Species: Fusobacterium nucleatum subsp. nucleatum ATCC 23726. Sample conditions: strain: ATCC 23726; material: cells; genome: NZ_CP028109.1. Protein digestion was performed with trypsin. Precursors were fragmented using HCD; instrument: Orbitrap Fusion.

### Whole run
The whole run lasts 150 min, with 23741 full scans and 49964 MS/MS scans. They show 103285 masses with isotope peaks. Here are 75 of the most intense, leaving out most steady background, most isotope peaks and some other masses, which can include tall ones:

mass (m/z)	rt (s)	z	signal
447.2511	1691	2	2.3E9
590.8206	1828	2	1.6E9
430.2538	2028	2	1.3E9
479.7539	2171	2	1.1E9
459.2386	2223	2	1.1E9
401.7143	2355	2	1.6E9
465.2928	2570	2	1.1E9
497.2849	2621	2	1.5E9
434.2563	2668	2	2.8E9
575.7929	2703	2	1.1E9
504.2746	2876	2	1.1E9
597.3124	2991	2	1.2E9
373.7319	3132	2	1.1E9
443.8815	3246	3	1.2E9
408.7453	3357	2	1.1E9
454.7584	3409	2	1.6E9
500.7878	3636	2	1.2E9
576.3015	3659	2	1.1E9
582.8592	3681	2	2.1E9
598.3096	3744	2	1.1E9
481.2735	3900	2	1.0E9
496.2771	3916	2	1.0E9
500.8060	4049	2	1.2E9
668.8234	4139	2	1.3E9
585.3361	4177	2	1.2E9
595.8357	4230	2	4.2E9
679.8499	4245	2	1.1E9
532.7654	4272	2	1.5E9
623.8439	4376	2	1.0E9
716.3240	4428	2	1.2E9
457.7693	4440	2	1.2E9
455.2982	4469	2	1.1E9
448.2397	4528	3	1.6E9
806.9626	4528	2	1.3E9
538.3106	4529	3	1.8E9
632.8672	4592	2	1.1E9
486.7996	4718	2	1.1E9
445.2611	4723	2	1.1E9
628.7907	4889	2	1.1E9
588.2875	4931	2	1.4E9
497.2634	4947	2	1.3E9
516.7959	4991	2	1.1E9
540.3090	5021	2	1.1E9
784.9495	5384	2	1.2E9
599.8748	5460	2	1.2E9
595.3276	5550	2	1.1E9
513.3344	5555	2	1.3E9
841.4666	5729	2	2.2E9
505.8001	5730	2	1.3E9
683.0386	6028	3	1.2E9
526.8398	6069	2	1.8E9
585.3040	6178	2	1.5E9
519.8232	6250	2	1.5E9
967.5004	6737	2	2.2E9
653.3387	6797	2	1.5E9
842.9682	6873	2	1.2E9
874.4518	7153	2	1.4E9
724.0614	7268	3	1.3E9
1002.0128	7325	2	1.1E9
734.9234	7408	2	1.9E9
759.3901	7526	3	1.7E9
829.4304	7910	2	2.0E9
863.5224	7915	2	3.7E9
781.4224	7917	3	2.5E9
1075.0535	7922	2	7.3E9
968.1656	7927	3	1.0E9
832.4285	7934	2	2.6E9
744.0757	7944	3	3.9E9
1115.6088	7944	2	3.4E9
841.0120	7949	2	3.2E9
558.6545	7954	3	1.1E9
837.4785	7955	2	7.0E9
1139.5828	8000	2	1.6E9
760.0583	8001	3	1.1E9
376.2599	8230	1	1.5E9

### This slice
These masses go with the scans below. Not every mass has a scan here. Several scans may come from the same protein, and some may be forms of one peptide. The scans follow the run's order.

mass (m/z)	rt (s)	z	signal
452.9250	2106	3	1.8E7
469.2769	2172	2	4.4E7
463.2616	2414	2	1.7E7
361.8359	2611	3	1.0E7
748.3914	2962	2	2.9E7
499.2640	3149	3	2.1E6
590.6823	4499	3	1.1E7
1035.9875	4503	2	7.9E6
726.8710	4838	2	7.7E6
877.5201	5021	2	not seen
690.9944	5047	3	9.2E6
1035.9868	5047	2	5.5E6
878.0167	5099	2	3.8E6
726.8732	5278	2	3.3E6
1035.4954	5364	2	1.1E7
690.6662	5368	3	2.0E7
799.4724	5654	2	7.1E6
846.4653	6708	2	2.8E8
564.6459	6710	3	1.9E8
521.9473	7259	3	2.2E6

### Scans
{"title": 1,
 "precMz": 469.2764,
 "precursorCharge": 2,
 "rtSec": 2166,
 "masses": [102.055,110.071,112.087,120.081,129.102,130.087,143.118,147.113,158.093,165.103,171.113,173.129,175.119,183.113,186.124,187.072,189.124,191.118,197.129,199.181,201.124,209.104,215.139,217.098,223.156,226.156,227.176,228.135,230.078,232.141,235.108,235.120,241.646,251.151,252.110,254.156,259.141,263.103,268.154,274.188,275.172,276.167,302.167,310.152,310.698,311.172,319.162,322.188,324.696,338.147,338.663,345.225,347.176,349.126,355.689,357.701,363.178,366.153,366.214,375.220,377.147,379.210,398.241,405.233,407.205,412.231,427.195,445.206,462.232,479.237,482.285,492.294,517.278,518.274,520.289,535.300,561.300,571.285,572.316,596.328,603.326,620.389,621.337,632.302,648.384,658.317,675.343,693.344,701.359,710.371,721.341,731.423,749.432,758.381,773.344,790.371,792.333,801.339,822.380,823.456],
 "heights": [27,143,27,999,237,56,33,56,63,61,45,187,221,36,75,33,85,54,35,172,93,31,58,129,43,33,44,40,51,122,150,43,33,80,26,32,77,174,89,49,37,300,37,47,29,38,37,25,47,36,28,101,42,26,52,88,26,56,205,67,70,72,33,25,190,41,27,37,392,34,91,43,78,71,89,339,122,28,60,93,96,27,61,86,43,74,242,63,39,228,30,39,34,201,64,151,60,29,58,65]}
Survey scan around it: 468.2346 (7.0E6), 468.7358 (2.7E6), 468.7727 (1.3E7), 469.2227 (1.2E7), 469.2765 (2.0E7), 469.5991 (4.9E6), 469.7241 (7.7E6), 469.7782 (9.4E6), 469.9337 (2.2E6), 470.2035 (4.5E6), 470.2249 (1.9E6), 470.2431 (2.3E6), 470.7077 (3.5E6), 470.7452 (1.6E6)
Likeliest peptide: ILNNHIGR as its M+1 isotope
Estimated confidence: 90%
Next best: none found
Protein: Glucose-1-phosphate adenylyltransferase (glgC, Q8RF63)
Explained peaks: y6+ = 710.371 | y1+ = 175.119 | a2+ = 199.181 | imm H = 110.071 | y2+ = 232.141 | y3+ = 345.225 | y5+ = 596.328 | y4+ = 482.285 | y7+ = 823.456 | y6-NH3+ = 693.344 | y1-NH3+ = 158.093 | y6++ = 355.689 | b2+ = 227.176 | y6-NH3++ = 347.176 | y7++ = 412.231 | y4++ = 241.646 | imm R-NH3 = 112.087

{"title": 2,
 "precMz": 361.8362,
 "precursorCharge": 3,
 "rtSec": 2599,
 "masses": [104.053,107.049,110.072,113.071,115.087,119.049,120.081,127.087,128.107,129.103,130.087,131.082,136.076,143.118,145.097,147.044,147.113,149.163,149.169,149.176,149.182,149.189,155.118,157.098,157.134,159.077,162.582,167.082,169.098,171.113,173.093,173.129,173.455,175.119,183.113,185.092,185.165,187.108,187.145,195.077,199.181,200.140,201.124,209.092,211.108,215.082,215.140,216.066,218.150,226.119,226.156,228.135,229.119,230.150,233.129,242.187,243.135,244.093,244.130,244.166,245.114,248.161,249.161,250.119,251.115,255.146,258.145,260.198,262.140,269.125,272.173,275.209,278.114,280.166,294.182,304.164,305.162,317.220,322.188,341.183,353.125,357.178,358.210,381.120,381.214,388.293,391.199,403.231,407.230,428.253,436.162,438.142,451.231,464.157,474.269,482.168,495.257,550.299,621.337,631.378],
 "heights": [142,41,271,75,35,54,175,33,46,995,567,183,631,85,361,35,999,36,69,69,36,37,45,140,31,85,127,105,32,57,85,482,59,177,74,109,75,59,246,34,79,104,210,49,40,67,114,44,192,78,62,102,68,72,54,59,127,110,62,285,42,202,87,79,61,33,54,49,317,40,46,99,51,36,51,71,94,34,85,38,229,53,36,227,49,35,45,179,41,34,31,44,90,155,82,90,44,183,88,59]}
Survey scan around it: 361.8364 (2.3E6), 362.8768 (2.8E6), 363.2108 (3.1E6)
Likeliest peptide: not identified

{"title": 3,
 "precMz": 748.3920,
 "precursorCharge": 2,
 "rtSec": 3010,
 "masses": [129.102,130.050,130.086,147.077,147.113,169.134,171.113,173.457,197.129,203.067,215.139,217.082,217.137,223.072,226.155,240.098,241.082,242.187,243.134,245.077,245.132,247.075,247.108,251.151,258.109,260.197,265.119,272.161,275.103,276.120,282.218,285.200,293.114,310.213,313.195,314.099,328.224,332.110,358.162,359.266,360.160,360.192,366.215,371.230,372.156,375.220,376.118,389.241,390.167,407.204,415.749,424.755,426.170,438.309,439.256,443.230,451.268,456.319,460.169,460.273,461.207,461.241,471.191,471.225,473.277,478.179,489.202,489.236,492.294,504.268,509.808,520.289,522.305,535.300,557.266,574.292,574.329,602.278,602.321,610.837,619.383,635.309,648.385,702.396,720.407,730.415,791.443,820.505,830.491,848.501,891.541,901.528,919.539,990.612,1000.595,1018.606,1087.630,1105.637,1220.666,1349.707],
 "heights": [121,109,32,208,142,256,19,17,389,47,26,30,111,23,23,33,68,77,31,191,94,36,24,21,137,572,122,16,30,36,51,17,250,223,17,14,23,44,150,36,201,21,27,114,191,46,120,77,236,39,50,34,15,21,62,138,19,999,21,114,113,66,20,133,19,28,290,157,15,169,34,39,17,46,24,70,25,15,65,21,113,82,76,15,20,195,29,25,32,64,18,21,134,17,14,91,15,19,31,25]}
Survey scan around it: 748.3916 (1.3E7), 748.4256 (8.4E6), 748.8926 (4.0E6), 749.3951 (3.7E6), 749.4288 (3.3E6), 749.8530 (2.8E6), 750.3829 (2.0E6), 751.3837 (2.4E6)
Likeliest peptide: KPTAHITVAVSDEQ
Estimated confidence: 99%
Next best: none found
Protein: Large ribosomal subunit protein uL22 (rplV, Q8RIG0)
Explained peaks: y1+ = 147.077 | y2-H2O+ = 258.109 | b9+ = 919.539 | b9++ = 460.273 | y1-NH3+ = 130.050 | b10+ = 1018.606 | b6+ = 648.385 | b12-NH3++ = 602.321 | b8+ = 848.501 | b8-H2O++ = 415.749 | b7++ = 375.220 | b5+ = 535.300 | y2+ = 276.120 | b8++ = 424.755 | b10++ = 509.808 | b8-H2O+ = 830.491 | b12+ = 1220.666 | y4+ = 478.179 | b7-H2O++ = 366.215 | a8+ = 820.505 | b13+ = 1349.707 | b2+ = 226.155 | b12++ = 610.837 | y4-H2O+ = 460.169 | b9-H2O+ = 901.528 | b11+ = 1105.637 | b9-H2O++ = 451.268 | a9+ = 891.541 | a10+ = 990.612 | b11-H2O+ = 1087.630 | b10-H2O+ = 1000.595

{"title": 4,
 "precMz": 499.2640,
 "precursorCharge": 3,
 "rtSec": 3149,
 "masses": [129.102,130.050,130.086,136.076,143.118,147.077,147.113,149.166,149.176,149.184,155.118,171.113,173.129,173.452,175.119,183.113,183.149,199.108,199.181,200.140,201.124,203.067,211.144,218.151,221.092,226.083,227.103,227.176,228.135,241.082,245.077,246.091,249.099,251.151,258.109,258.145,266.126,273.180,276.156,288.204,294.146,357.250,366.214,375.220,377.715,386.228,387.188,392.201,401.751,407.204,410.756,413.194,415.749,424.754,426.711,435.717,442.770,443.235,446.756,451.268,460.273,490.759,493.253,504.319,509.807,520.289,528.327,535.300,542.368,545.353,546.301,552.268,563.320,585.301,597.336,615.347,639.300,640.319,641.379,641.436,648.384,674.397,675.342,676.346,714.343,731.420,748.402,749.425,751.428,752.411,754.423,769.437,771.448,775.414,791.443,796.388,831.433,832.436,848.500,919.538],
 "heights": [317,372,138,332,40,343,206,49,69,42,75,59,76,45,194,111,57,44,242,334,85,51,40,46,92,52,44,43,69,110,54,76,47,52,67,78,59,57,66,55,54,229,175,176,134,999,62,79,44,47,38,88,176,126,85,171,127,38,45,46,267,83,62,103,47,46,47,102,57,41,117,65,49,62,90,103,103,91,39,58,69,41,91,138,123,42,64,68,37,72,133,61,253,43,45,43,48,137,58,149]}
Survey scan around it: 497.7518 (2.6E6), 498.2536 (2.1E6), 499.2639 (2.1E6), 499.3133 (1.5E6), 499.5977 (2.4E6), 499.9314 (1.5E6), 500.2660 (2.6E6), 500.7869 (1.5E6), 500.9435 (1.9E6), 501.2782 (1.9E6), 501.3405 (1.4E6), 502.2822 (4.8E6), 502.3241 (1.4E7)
Same neutral mass as scan 3, in a different charge state, but 2 min later. Shared peaks include that scan's b6+, b7++, b8+, b8++, b9+, b9++, b10++ and y1+.
Likeliest peptide: KPTAHITVAVSDEQ
Estimated confidence: 99%
Next best: none found
Protein: Large ribosomal subunit protein uL22 (rplV, Q8RIG0)
Explained peaks: y1-NH3+ = 130.050 | y1+ = 147.077 | b9++ = 460.273 | b7++ = 375.220 | b8-H2O++ = 415.749 | b7-H2O++ = 366.214 | b9+ = 919.538 | b8++ = 424.754 | b5+ = 535.300 | y13-H2O++ = 675.342 | internal-AVS = 258.145 | b6+ = 648.384 | b7+ = 749.425 | y2-H2O+ = 258.109 | b8+ = 848.500 | b10++ = 509.807 | internal-PTAH = 407.204 | b9-H2O++ = 451.268 | internal-PTAHI = 520.289 | b7-H2O+ = 731.420

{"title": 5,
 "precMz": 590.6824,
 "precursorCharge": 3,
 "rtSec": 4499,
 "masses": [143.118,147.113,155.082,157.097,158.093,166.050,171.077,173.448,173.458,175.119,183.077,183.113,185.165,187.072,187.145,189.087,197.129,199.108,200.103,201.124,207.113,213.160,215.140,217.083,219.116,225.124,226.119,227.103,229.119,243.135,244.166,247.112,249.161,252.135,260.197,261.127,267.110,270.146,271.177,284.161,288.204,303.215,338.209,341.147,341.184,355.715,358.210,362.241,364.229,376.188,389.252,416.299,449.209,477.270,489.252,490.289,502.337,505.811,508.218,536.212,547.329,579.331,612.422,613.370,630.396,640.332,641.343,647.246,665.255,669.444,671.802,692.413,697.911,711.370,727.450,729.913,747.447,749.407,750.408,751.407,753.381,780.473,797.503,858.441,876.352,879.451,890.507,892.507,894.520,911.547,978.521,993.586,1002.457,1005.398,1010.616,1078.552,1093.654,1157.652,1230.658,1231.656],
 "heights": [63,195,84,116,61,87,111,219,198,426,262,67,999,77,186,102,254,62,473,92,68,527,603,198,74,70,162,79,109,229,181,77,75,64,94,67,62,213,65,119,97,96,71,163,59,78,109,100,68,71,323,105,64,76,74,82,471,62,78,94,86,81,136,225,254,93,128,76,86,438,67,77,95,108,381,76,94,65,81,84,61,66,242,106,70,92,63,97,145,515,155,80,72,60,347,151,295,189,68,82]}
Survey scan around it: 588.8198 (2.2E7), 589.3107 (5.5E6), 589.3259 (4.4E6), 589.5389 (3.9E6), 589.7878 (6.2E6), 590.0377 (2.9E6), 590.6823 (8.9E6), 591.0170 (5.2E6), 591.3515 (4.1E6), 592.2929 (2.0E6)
Likeliest peptide: LVVSTIM[Oxidation]VNQGPVLKR
Estimated confidence: 99%
Next best: none found
Protein: Large ribosomal subunit protein uL22 (rplV, Q8RIG0)
Explained peaks: a2+ = 185.165 | b2+ = 213.160 | y8+ = 911.547 | y6+ = 669.444 | y1+ = 175.119 | y9+ = 1010.616 | y10-CH4SO+ = 1093.654 | y7+ = 797.503 | y10+ = 1157.652 | y8-NH3+ = 894.520 | y5+ = 612.422 | y3+ = 416.299 | y2+ = 303.215 | y13-CH4SO++ = 697.911 | y10-CH4SO++ = 547.329 | y10++ = 579.331 | y9-NH3+ = 993.586 | y13++ = 729.913 | y7-NH3+ = 780.473 | internal-STIM[Oxidation] = 449.209 | y9++ = 505.811 | y1-NH3+ = 158.093
Further peaks fit a co-eluting peptide: TDLYAQGYFAYDSKK (3+), giving y1+ = 147.113 | b2+ = 217.083 | y3+ = 362.241 | y4+ = 477.270 | y5+ = 640.332 | y6+ = 711.370 | y7+ = 858.441

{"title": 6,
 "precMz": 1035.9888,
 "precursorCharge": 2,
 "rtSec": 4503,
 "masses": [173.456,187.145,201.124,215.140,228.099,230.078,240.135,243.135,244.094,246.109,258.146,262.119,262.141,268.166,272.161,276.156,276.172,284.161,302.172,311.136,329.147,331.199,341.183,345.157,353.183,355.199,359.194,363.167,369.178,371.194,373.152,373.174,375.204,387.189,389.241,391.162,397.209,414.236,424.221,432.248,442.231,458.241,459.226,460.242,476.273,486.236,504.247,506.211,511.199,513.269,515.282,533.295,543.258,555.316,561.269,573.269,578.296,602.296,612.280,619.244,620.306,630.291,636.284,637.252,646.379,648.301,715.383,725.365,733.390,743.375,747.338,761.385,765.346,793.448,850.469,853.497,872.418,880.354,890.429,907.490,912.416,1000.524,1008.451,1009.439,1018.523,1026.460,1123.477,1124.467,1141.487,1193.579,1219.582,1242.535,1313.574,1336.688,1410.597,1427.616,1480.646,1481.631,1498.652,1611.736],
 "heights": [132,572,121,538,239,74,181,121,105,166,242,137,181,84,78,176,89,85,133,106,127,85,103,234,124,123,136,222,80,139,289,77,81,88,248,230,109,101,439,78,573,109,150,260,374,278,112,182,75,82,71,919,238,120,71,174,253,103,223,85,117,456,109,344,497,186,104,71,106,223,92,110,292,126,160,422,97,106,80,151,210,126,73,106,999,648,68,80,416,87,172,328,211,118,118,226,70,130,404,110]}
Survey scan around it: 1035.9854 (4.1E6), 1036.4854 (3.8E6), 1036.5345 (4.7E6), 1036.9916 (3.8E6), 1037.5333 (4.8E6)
Likeliest peptide: TLSSAIANATN[Deamidated]NFKMDEDK
Estimated confidence: 99%
Next best: none found
Protein: Large ribosomal subunit protein uL22 (rplV, Q8RIG0)
Explained peaks: y8+ = 1026.460 | b5-H2O+ = 442.231 | a2+ = 187.145 | b2+ = 215.140 | y9+ = 1141.487 | y13+ = 1498.652 | y5+ = 637.252 | y10+ = 1242.535 | y6+ = 765.346 | b5+ = 460.242 | internal-SSA-H2O = 228.099 | y12+ = 1427.616 | y11+ = 1313.574 | y7+ = 912.416 | y4+ = 506.211 | y2+ = 262.141 | internal-SSA = 246.109 | b4-H2O+ = 371.194 | internal-LSSA = 359.194 | b3+ = 302.172 | y13-NH3+ = 1481.631 | b6-H2O+ = 555.316 | y12-NH3+ = 1410.597 | y14+ = 1611.736 | y8-NH3+ = 1009.439 | y6-H2O+ = 747.338 | b3-H2O+ = 284.161 | y5-H2O+ = 619.244 | y9-NH3+ = 1124.467 | internal-SAI = 272.161 | a5+ = 432.248 | y3-H2O+ = 373.174 | y8-H2O+ = 1008.451 | y13-H2O+ = 1480.646 | y9-H2O+ = 1123.477

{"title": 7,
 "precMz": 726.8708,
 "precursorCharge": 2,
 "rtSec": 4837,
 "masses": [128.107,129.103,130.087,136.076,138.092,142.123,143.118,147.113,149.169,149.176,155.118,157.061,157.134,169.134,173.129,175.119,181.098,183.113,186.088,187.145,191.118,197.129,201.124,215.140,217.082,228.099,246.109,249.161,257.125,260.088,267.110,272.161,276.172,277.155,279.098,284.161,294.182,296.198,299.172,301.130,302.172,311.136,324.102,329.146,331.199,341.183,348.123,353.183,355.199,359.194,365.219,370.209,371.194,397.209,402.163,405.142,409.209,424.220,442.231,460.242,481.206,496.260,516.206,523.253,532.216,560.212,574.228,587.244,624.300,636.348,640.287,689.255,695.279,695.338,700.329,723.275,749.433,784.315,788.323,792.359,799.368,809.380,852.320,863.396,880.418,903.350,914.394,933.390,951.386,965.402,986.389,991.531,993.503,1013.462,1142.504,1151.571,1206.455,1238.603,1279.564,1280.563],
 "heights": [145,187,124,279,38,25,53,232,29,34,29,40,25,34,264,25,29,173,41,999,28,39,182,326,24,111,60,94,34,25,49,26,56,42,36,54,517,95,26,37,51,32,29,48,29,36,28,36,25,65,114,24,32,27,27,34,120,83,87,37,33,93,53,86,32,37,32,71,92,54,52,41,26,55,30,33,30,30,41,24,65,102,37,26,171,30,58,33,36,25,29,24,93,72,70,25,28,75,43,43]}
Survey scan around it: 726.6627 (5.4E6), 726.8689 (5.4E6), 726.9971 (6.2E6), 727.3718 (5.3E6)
Compared with scan 6, the neutral mass is about 618.24 Da lighter. Shared peaks include scan 6's b2+, b3+ and b5+. Shifted by that mass: scan 6's y6+ to 147.113 (y1+ here), y7+ to 294.182 (y2+ here), y9+ to 523.253 (y4+ here), y10+ to 624.300 (y5+ here), y11+ to 695.338 (y6+ here).
Likeliest peptide: TLSSAIANATNN[Deamidated]FK
Estimated confidence: 99%
Next best: none found
Protein: Large ribosomal subunit protein uL22 (rplV, Q8RIG0)
Explained peaks: a2+ = 187.145 | y2+ = 294.182 | b2+ = 215.140 | internal-LS-CO = 173.129 | y1+ = 147.113 | y1-H2O+ = 129.103 | internal-LS = 201.124 | internal-LS-H2O = 183.113 | y8+ = 880.418 | y1-NH3+ = 130.087 | y3+ = 409.209 | internal-SSA-H2O = 228.099 | y7+ = 809.380 | y9+ = 993.503 | y5+ = 624.300 | b5-H2O+ = 442.231 | y4+ = 523.253 | y12+ = 1238.603 | internal-LSSA = 359.194 | internal-SSA = 246.109 | y2-H2O+ = 276.172 | y6+ = 695.338 | b3-H2O+ = 284.161 | b3+ = 302.172 | y2-NH3+ = 277.155 | internal-AN = 186.088 | b2-H2O+ = 197.129 | b5+ = 460.242 | internal-ANA = 257.125 | b4-H2O+ = 371.194 | internal-ATNN[Deamidated] = 402.163 | internal-IAN = 299.172 | internal-SAI = 272.161 | y8-NH3+ = 863.396 | y11+ = 1151.571 | internal-AIAN = 370.209 | y7-NH3+ = 792.359

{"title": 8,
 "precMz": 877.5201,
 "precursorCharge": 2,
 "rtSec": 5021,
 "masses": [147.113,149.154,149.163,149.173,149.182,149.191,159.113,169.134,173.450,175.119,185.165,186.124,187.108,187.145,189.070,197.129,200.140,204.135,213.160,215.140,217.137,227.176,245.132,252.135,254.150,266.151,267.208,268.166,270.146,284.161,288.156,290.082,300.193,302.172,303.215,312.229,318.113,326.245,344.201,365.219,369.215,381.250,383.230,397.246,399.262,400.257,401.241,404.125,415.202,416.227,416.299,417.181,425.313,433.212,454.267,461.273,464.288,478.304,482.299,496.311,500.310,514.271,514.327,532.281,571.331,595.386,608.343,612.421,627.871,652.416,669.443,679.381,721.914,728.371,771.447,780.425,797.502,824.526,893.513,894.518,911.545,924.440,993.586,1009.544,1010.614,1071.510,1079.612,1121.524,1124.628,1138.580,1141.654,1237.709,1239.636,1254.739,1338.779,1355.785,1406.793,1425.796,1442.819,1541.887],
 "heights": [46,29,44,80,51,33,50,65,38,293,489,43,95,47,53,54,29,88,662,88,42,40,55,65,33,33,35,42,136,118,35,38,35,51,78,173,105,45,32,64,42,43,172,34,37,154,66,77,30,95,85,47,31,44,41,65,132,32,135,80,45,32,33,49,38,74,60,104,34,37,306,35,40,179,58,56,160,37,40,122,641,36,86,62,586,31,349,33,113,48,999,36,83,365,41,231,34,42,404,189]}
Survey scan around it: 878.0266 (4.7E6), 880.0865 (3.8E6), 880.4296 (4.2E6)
Compared with scan 5, this peptide measures about 16.00 Da lighter. Recurring here: that scan's y1+, y2+, y3+, y5+, y6+, y7+, y8+ and y9+. Shifted by that mass, divided by the ion's charge: scan 5's y10+ to 1141.654, y10++ to 571.331, y13++ to 721.914.
Likeliest peptide: LVVSTIMVNQGPVLKR
Estimated confidence: 99%
Next best: none found
Protein: Large ribosomal subunit protein uL22 (rplV, Q8RIG0)
Explained peaks: y10+ = 1141.654 | b2+ = 213.160 | y8+ = 911.545 | y9+ = 1010.614 | a2+ = 185.165 | y13+ = 1442.819 | y11+ = 1254.739 | y6+ = 669.443 | y1+ = 175.119 | y12+ = 1355.785 | y14+ = 1541.887 | b3+ = 312.229 | y7+ = 797.502 | internal-VST-H2O = 270.146 | b5-H2O+ = 482.299 | y8-NH3+ = 894.518 | internal-STI-H2O = 284.161 | y5+ = 612.421 | internal-VS = 187.108 | internal-TI = 215.140 | y9-NH3+ = 993.586 | y3+ = 416.299 | y2+ = 303.215 | b6-H2O+ = 595.386 | internal-VSTI = 401.241 | internal-PV-CO = 169.134 | y14++ = 771.447 | internal-IM = 245.132 | internal-PV = 197.129 | internal-STI = 302.172 | internal-VS-CO = 159.113 | internal-TI-CO = 187.145 | b5+ = 500.310 | internal-STIM = 433.212 | b4-H2O+ = 381.250 | y13-NH3+ = 1425.796 | internal-IM-CO = 217.137 | y13++ = 721.914 | y10++ = 571.331 | b4+ = 399.262 | y6-NH3+ = 652.416 | y11-NH3+ = 1237.709 | internal-VST = 288.156 | y11++ = 627.871 | internal-GPV = 254.150 | internal-IMV = 344.201
Further peaks fit a co-eluting peptide: GMEVIDTGKPITIPVGK (2+), giving y1+ = 147.113 | b2+ = 189.070 | y2+ = 204.135 | b3+ = 318.113 | y4+ = 400.257 | b4+ = 417.181 | y8+ = 824.526

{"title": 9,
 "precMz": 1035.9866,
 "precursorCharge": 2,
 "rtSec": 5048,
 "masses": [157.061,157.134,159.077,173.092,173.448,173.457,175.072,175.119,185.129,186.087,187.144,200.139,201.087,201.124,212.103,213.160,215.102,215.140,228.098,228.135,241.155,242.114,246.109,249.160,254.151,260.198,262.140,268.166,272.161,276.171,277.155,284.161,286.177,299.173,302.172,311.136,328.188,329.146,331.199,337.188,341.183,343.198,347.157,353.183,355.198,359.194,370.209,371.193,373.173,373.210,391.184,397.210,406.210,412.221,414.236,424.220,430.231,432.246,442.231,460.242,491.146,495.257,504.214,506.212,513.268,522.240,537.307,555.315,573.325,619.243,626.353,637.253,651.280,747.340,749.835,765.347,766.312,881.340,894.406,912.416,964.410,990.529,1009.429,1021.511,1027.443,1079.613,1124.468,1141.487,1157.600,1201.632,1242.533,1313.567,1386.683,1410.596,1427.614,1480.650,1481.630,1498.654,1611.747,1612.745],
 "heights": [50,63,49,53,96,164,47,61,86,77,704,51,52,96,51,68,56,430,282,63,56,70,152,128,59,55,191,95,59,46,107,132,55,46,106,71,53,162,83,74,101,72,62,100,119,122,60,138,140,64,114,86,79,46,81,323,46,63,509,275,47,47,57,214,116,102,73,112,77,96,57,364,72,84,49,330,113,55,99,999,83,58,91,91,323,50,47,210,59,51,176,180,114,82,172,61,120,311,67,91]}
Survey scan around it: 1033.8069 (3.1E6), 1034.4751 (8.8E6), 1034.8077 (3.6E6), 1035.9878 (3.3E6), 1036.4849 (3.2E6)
The same precursor as scan 6, but 9 min later. A modification may sit on another residue here, which would move the fragments between the two sites. Shared peaks include that scan's y6+, y7+, y9+, y10+, y11+, y12+, y13+ and y14+.
Likeliest peptide: TLSSAIANATNN[Deamidated]FKMDEDK
Estimated confidence: 98%
Next best: none found
Protein: Large ribosomal subunit protein uL22 (rplV, Q8RIG0)
Explained peaks: y7+ = 912.416 | a2+ = 187.144 | b5-H2O+ = 442.231 | b2+ = 215.140 | y5+ = 637.253 | y6+ = 765.347 | y8+ = 1027.443 | y13+ = 1498.654 | internal-SSA-H2O = 228.098 | b5+ = 460.242 | y4+ = 506.212 | y9+ = 1141.487 | y2+ = 262.140 | y11+ = 1313.567 | y10+ = 1242.533 | y12+ = 1427.614 | internal-SSA = 246.109 | y3-H2O+ = 373.173 | b4-H2O+ = 371.193 | b3-H2O+ = 284.161 | internal-LSSA = 359.194 | y13-NH3+ = 1481.630 | y3+ = 391.184 | b6-H2O+ = 555.315 | b3+ = 302.172 | internal-N[Deamidated]FKM = 522.240 | y7-H2O+ = 894.406 | y5-H2O+ = 619.243 | internal-LS = 201.124 | y14+ isotope = 1612.745 | y8-H2O+ = 1009.429 | internal-AI = 185.129 | y6-H2O+ = 747.340 | y12-NH3+ = 1410.596 | internal-AN = 186.087 | b6+ = 573.325 | internal-SAIA = 343.198 | y14+ = 1611.747 | internal-AI-CO = 157.134 | a5+ = 432.246 | y13-H2O+ = 1480.650 | internal-AIAN = 370.209 | internal-SAI = 272.161 | internal-SAI-H2O = 254.151 | internal-KMDE = 504.214 | b7-H2O+ = 626.353 | internal-AT = 173.092 | internal-SS-H2O = 157.061 | internal-SA = 159.077 | y13++ = 749.835 | y9-NH3+ = 1124.468 | internal-MDED = 491.146 | internal-SS = 175.072 | internal-IAN = 299.173 | internal-FK = 276.171

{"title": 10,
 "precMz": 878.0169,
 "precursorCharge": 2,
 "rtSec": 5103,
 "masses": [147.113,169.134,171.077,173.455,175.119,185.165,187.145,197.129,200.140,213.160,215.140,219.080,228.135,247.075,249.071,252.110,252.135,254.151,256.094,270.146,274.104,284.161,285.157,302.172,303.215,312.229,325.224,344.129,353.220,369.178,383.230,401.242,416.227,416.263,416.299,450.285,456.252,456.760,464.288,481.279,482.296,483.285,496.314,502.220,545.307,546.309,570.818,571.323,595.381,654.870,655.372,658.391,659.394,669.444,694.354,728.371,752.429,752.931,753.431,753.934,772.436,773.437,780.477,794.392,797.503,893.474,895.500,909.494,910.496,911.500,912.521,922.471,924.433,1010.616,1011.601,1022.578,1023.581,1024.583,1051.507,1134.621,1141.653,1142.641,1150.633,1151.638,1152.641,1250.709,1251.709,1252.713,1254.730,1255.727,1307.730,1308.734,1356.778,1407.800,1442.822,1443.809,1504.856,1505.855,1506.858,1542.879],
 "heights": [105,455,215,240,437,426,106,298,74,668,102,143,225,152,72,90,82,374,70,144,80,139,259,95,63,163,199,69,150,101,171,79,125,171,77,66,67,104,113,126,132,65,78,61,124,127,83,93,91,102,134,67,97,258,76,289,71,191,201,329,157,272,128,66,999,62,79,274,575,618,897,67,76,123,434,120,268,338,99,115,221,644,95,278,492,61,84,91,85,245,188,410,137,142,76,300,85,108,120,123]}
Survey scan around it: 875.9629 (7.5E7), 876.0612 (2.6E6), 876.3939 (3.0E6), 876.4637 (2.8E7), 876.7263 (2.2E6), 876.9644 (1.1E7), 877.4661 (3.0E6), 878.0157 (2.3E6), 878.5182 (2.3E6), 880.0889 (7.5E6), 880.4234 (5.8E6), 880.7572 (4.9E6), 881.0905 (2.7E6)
Compared with scan 8, this peptide measures about 0.99 Da heavier. Recurring here: that scan's b2+, b3+, y1+, y2+, y3+, y6+ and y7+. Moved by the same mass: that scan's y8+ to 912.521, y9+ to 1011.601, y10+ to 1142.641, y11+ to 1255.727, y12+ to 1356.778.
Likeliest peptide: LVVSTIMVN[Deamidated]QGPVLKR
Estimated confidence: 99%
Next best: none found
Protein: Large ribosomal subunit protein uL22 (rplV, Q8RIG0)
Explained peaks: y7+ = 797.503 | y8+ = 912.521 | b2+ = 213.160 | y10+ = 1142.641 | y1+ = 175.119 | y9+ = 1011.601 | a2+ = 185.165 | internal-GPV = 254.151 | y13+ = 1443.809 | y6+ = 669.444 | y11+ = 1255.727 | b3+ = 312.229 | internal-STI-H2O = 284.161 | y12+ = 1356.778 | b5-H2O+ = 482.296 | y7-NH3+ = 780.477 | y14+ = 1542.879 | internal-STI = 302.172 | b6-H2O+ = 595.381 | y8-NH3+ = 895.500 | internal-VSTI = 401.242 | y3+ = 416.299 | y2+ = 303.215

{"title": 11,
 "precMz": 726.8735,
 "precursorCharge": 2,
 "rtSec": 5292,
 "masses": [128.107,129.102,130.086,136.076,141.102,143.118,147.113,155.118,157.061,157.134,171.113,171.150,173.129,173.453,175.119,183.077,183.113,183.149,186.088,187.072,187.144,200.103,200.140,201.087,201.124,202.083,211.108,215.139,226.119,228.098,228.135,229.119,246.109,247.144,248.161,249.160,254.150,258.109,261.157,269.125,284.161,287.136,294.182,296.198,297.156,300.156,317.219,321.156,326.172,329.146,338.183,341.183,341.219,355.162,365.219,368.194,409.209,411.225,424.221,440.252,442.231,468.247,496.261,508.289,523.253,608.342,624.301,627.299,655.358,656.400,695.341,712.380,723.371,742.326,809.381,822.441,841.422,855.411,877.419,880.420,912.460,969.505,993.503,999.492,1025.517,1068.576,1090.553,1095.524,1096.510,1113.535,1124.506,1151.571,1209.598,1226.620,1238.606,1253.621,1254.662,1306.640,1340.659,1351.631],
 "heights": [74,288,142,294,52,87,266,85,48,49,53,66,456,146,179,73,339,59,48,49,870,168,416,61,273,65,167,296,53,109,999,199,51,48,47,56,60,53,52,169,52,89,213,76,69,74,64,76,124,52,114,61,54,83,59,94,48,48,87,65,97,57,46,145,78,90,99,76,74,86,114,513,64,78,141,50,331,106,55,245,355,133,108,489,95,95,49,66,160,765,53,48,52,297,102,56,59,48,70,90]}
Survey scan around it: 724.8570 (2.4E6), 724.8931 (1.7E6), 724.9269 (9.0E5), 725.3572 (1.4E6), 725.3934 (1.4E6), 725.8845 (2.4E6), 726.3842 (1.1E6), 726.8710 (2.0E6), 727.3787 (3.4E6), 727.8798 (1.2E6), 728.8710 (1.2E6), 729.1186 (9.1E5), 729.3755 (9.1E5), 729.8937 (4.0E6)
Same precursor as scan 7, but 8 min later. Shared peaks include scan 7's y4+, y5+, y6+, y7+, y8+, y9+, y11+ and y12+.
Likeliest peptide: TLSSAIANATNN[Deamidated]FK
Estimated confidence: 95%
Next best: none found
Protein: Large ribosomal subunit protein uL22 (rplV, Q8RIG0)
Explained peaks: a2+ = 187.144 | b2+ = 215.139 | y1-H2O+ = 129.102 | y1+ = 147.113 | y8+ = 880.420 | y2+ = 294.182 | internal-NAT-H2O = 269.125 | y1-NH3+ = 130.086 | y7+ = 809.381 | y6+ = 695.341 | internal-SSA-H2O = 228.098 | y9+ = 993.503 | y12+ = 1238.606 | y5+ = 624.301 | b5-H2O+ = 442.231 | internal-NAT = 287.136 | y4+ = 523.253 | b3-H2O+ = 284.161 | internal-SSA = 246.109 | b13+ = 1306.640 | y3+ = 409.209 | y11+ = 1151.571

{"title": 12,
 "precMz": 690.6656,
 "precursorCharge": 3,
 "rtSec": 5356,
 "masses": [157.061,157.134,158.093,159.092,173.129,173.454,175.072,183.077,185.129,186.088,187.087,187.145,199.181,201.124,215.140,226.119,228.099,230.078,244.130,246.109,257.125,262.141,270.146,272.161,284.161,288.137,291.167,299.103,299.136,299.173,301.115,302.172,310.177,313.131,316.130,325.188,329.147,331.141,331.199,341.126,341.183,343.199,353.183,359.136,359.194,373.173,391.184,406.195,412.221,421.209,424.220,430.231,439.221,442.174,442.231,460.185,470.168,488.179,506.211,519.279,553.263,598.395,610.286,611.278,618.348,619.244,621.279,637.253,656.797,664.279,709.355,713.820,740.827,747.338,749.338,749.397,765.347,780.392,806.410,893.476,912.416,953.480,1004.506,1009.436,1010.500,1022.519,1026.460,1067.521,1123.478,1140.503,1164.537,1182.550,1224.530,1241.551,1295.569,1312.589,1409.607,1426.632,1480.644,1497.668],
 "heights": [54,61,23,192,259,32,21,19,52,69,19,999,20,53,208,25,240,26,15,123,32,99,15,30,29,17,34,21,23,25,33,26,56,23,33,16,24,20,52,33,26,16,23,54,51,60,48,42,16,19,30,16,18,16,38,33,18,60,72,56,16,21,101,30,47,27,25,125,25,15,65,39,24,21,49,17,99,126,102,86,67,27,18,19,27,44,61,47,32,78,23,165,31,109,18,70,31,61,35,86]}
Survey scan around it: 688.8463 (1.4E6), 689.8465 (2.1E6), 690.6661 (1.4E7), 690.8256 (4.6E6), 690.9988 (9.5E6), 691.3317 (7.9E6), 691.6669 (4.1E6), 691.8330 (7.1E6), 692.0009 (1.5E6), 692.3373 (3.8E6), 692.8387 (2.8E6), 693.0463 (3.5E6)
Against scan 9, the neutral mass is about 0.98 Da lighter. Shared peaks include scan 9's b2+, b3+, y2+, y3+, y4+, y5+, y6+ and y7+. Moved by the same mass: that scan's y8+ to 1026.460, y9+ to 1140.503, y10+ to 1241.551, y11+ to 1312.589, y12+ to 1426.632.
Likeliest peptide: TLSSAIANATNNFKMDEDK
Estimated confidence: 99%
Next best: none found
Protein: Large ribosomal subunit protein uL22 (rplV, Q8RIG0)
Explained peaks: a2+ = 187.145 | internal-LS-CO = 173.129 | internal-SSA-H2O = 228.099 | b2+ = 215.140 | y5+ = 637.253 | internal-SSA = 246.109 | y10+ = 1241.551 | y6+ = 765.347 | y2+ = 262.141 | y13+ = 1497.668 | y9+ = 1140.503 | y4+ = 506.211 | y11+ = 1312.589 | internal-AN = 186.088 | y7+ = 912.416 | y8+ = 1026.460 | internal-AI-CO = 157.134 | y12+ = 1426.632 | y3-H2O+ = 373.173 | internal-SS-H2O = 157.061 | internal-LS = 201.124 | internal-AI = 185.129 | internal-LSSA = 359.194 | y13++ = 749.338 | y3+ = 391.184 | y12++ = 713.820 | b5-H2O+ = 442.231 | y13-NH3+ = 1480.644 | y9-NH3+ = 1123.478 | internal-ANA = 257.125 | y10-NH3+ = 1224.530 | y12-NH3+ = 1409.607 | internal-SAI = 272.161 | b3-H2O+ = 284.161 | y5-H2O+ = 619.244 | b3+ = 302.172 | internal-IAN = 299.173 | y11++ = 656.797 | y10++ = 621.279 | y13-NH3++ = 740.827 | internal-AN-CO = 158.093 | y6-H2O+ = 747.338 | internal-SS = 175.072 | y3-H2O++ = 187.087 | y8-NH3+ = 1009.436 | y11-NH3+ = 1295.569 | internal-SAIA = 343.199 | y2-H2O+ = 244.130

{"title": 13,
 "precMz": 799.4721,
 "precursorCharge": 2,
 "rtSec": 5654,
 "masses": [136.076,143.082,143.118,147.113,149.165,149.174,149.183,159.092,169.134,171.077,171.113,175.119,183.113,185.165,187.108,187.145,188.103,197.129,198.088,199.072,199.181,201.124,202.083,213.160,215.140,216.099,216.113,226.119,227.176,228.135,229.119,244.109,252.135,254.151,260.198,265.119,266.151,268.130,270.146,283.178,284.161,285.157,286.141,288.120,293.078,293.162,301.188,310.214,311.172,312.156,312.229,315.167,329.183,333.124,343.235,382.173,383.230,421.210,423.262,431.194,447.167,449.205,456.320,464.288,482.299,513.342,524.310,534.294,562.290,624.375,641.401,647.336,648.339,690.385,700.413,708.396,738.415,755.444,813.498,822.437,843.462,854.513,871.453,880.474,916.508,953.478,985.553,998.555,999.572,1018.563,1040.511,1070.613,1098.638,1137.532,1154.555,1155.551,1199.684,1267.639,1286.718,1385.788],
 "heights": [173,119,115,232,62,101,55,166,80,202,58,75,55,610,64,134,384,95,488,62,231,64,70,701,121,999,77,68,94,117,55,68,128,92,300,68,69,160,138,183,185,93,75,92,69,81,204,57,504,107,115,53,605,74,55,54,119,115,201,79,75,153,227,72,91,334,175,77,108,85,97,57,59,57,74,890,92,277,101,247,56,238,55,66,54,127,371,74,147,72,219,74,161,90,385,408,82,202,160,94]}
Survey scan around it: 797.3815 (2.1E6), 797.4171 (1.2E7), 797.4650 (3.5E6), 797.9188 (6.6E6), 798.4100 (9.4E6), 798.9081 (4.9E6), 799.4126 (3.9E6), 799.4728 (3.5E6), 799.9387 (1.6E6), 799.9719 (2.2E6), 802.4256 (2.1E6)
Against scan 8, the neutral mass is about 156.10 Da lighter. Recurring here: that scan's b2+ and b3+. Moved by the same mass: scan 8's y2+ to 147.113 (y1+ here), y3+ to 260.198 (y2+ here), y5+ to 456.320 (y4+ here), y6+ to 513.342 (y5+ here), y7+ to 641.401 (y6+ here).
Likeliest peptide: LVVSTIMVNQGPVLK
Estimated confidence: 99%
Next best: none found
Protein: Large ribosomal subunit protein uL22 (rplV, Q8RIG0)
Explained peaks: b2+ = 213.160 | a2+ = 185.165 | y9+ = 985.553 | y5+ = 513.342 | y2+ = 260.198 | y7+ = 755.444 | y8+ = 854.513 | y1+ = 147.113 | y4+ = 456.320 | y10+ = 1098.638 | y12+ = 1286.718 | b3+ = 312.229 | y6+ = 641.401 | y13+ = 1385.788 | internal-GPV = 254.151 | y7-NH3+ = 738.415 | b5-H2O+ = 482.299 | y6-NH3+ = 624.375 | y11+ = 1199.684 | internal-PVL = 310.214
Further peaks fit a co-eluting peptide: NTLINSMNPSTYLK (2+), giving b2+ = 216.099 | b3+ = 329.183 | y3+ = 423.262 | y4+ = 524.310 | y6+ = 708.396 | y7+ = 822.437 | y8+ = 953.478 | y9+ = 1040.511 | y10+ = 1154.555 | y11+ = 1267.639

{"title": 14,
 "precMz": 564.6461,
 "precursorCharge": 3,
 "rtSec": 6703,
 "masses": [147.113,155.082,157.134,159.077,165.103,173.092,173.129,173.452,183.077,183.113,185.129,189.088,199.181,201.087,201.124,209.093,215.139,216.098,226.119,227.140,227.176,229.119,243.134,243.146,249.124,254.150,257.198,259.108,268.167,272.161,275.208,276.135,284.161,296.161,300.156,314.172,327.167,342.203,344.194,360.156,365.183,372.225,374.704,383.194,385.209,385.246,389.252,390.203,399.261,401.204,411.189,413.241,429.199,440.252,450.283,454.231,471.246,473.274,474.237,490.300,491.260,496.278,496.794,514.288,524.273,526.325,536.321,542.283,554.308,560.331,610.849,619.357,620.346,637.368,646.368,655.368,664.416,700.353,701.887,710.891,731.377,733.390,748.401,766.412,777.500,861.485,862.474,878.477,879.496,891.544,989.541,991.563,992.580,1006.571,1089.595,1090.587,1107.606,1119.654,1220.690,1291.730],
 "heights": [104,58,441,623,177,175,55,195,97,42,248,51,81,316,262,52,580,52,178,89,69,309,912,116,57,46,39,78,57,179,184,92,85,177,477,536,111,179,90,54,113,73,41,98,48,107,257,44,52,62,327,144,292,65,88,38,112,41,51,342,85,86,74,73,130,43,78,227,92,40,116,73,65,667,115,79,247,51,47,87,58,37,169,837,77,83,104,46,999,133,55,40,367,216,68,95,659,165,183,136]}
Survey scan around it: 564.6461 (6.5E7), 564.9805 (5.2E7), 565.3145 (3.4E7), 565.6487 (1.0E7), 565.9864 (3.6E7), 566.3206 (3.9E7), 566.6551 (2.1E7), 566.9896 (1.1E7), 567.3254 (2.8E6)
Likeliest peptide: SALEALDILEFTNKK
Estimated confidence: 99%
Next best: none found
Protein: Large ribosomal subunit protein uL22 (rplV, Q8RIG0)
Explained peaks: y7+ = 879.496 | internal-LE = 243.134 | y6+ = 766.412 | y5+ = 637.368 | y9+ = 1107.606 | b2+ = 159.077 | internal-LE-CO = 215.139 | internal-ALE = 314.172 | internal-ALD = 300.156 | internal-AL-CO = 157.134 | y8+ = 992.580 | y4+ = 490.300 | internal-EA = 201.087 | internal-LD = 229.119 | internal-EALD = 429.199 | internal-LD-CO = 201.124 | y3+ = 389.252 | internal-AL = 185.129 | y2+ = 275.208 | y10+ = 1220.690 | internal-LDI = 342.203 | b3+ = 272.161 | internal-ALE-H2O = 296.161 | internal-EA-CO = 173.092 | y6-H2O+ = 748.401 | internal-ALDI = 413.241 | y11+ = 1291.730 | y10++ = 610.849 | internal-NK = 243.146 | y11++ = 646.368 | internal-DILE = 471.246 | y7-NH3+ = 862.474 | y1+ = 147.113 | b4-H2O+ = 383.194 | internal-EA-H2O = 183.077 | y9-NH3+ = 1090.587 | y9++ = 554.308 | internal-TNK = 344.194 | y12++ = 710.891 | internal-FTNK = 491.260 | y7-H2O+ = 861.485 | internal-IL-CO = 199.181 | y8++ = 496.794 | y3-NH3+ = 372.225 | y5-H2O+ = 619.357 | internal-IL = 227.176 | y9-H2O+ = 1089.595 | y7++ = 440.252 | y5-NH3+ = 620.346 | b4+ = 401.204 | internal-FT = 249.124 | internal-TN = 216.098 | b7+ = 700.353 | internal-ALEA = 385.209 | y12-H2O++ = 701.887 | b3-H2O+ = 254.150 | internal-LEF = 390.203 | y4-NH3+ = 473.274 | y6-H2O++ = 374.704 | y2-H2O+ = 257.198 | b5-H2O+ = 454.231

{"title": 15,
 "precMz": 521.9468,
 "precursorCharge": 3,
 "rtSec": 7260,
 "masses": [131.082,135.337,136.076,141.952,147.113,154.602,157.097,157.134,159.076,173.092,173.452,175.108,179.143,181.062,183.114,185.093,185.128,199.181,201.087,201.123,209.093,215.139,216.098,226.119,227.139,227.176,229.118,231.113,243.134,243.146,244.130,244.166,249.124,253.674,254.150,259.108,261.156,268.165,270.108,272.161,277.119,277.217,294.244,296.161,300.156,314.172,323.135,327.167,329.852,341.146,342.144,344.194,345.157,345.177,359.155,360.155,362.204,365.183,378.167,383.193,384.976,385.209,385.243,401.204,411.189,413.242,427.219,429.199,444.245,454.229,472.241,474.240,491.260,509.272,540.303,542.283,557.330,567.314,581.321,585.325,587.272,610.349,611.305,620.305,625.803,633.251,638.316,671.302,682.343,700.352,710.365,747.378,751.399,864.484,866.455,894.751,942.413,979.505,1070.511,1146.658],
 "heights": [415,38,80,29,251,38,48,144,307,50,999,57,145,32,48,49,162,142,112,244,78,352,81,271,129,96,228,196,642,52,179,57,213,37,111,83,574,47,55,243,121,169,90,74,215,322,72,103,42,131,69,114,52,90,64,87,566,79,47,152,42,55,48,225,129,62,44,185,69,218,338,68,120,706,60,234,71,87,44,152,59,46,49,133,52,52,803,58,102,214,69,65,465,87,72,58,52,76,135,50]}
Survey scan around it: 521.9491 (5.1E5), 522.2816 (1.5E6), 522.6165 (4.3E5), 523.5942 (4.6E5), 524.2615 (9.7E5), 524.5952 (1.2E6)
Relative to scan 14, this peptide measures about 128.10 Da lighter. Recurring here: scan 14's b2+, b3+, b4+, b7+ and y1+. Moved by the same mass: that scan's y3+ to 261.156 (y2+ here), y4+ to 362.204 (y3+ here), y5+ to 509.272 (y4+ here), y6+ to 638.316 (y5+ here), y7+ to 751.399 (y6+ here).
Likeliest peptide: SALEALDILEFTNK
Estimated confidence: 99%
Next best: none found
Protein: Large ribosomal subunit protein uL22 (rplV, Q8RIG0)
Explained peaks: y5+ = 638.316 | y4+ = 509.272 | internal-LE = 243.134 | y2+ = 261.156 | y3+ = 362.204 | y6+ = 751.399 | y2++ = 131.082 | internal-LE-CO = 215.139 | b5+ = 472.241 | internal-ALE = 314.172 | b2+ = 159.076 | y1+ = 147.113 | internal-LD-CO = 201.123 | b3+ = 272.161 | internal-LD = 229.118 | b4+ = 401.204 | b5-H2O+ = 454.229 | internal-ALD = 300.156 | b7+ = 700.352 | internal-FT = 249.124 | internal-FT-H2O = 231.113 | internal-EALD = 429.199 | y2-NH3+ = 244.130 | internal-AL = 185.128 | b6+ = 585.325 | b4-H2O+ = 383.193 | internal-AL-CO = 157.134 | internal-IL-CO = 199.181 | y5-H2O+ = 620.305 | internal-EF = 277.119 | y4-H2O+ = 491.260 | y3-H2O+ = 344.194 | internal-EA = 201.087 | b3-H2O+ = 254.150 | b7-H2O+ = 682.343 | internal-IL = 227.176 | y3-NH3+ = 345.177 | b6-H2O+ = 567.314 | internal-EFT-H2O = 360.155 | y7+ = 864.484 | internal-EF-H2O = 259.108 | internal-TN = 216.098 | y8+ = 979.505 | internal-ALE-H2O = 296.161 | a6+ = 557.330 | a5+ = 444.245 | internal-ALDI = 413.242 | a3+ = 244.166 | internal-ALEA = 385.209 | y2-H2O+ = 243.146 | y3-NH3++ = 173.092 | internal-EFT = 378.167

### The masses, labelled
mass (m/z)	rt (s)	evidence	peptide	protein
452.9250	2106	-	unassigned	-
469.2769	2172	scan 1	ILNNHIGR as its M+1 isotope	glgC
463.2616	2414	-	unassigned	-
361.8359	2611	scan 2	unassigned	-
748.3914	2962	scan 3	KPTAHITVAVSDEQ	rplV
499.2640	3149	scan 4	KPTAHITVAVSDEQ	rplV
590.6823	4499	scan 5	LVVSTIM[Oxidation]VNQGPVLKR	rplV
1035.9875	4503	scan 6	TLSSAIANATN[Deamidated]NFKMDEDK	rplV
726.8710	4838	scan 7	TLSSAIANATNN[Deamidated]FK	rplV
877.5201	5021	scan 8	LVVSTIMVNQGPVLKR	rplV
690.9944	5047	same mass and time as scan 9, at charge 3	TLSSAIANATNN[Deamidated]FKMDEDK	rplV
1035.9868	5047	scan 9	TLSSAIANATNN[Deamidated]FKMDEDK	rplV
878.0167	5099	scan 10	LVVSTIMVN[Deamidated]QGPVLKR	rplV
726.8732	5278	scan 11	TLSSAIANATNN[Deamidated]FK	rplV
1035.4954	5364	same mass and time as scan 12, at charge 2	TLSSAIANATNNFKMDEDK	rplV
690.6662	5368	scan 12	TLSSAIANATNNFKMDEDK	rplV
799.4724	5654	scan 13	LVVSTIMVNQGPVLK	rplV
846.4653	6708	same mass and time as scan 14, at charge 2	SALEALDILEFTNKK	rplV
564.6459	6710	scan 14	SALEALDILEFTNKK	rplV
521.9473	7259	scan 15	SALEALDILEFTNK	rplV

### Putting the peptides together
- Scans 3, 4, 5, 6, 7, 8, 9, 10, 11, 12, 13, 14 and 15: 7 peptides of Large ribosomal subunit protein uL22 (rplV, Q8RIG0). These scans cover residues 28-42, 50-84 and 98-111 of its 111 residues.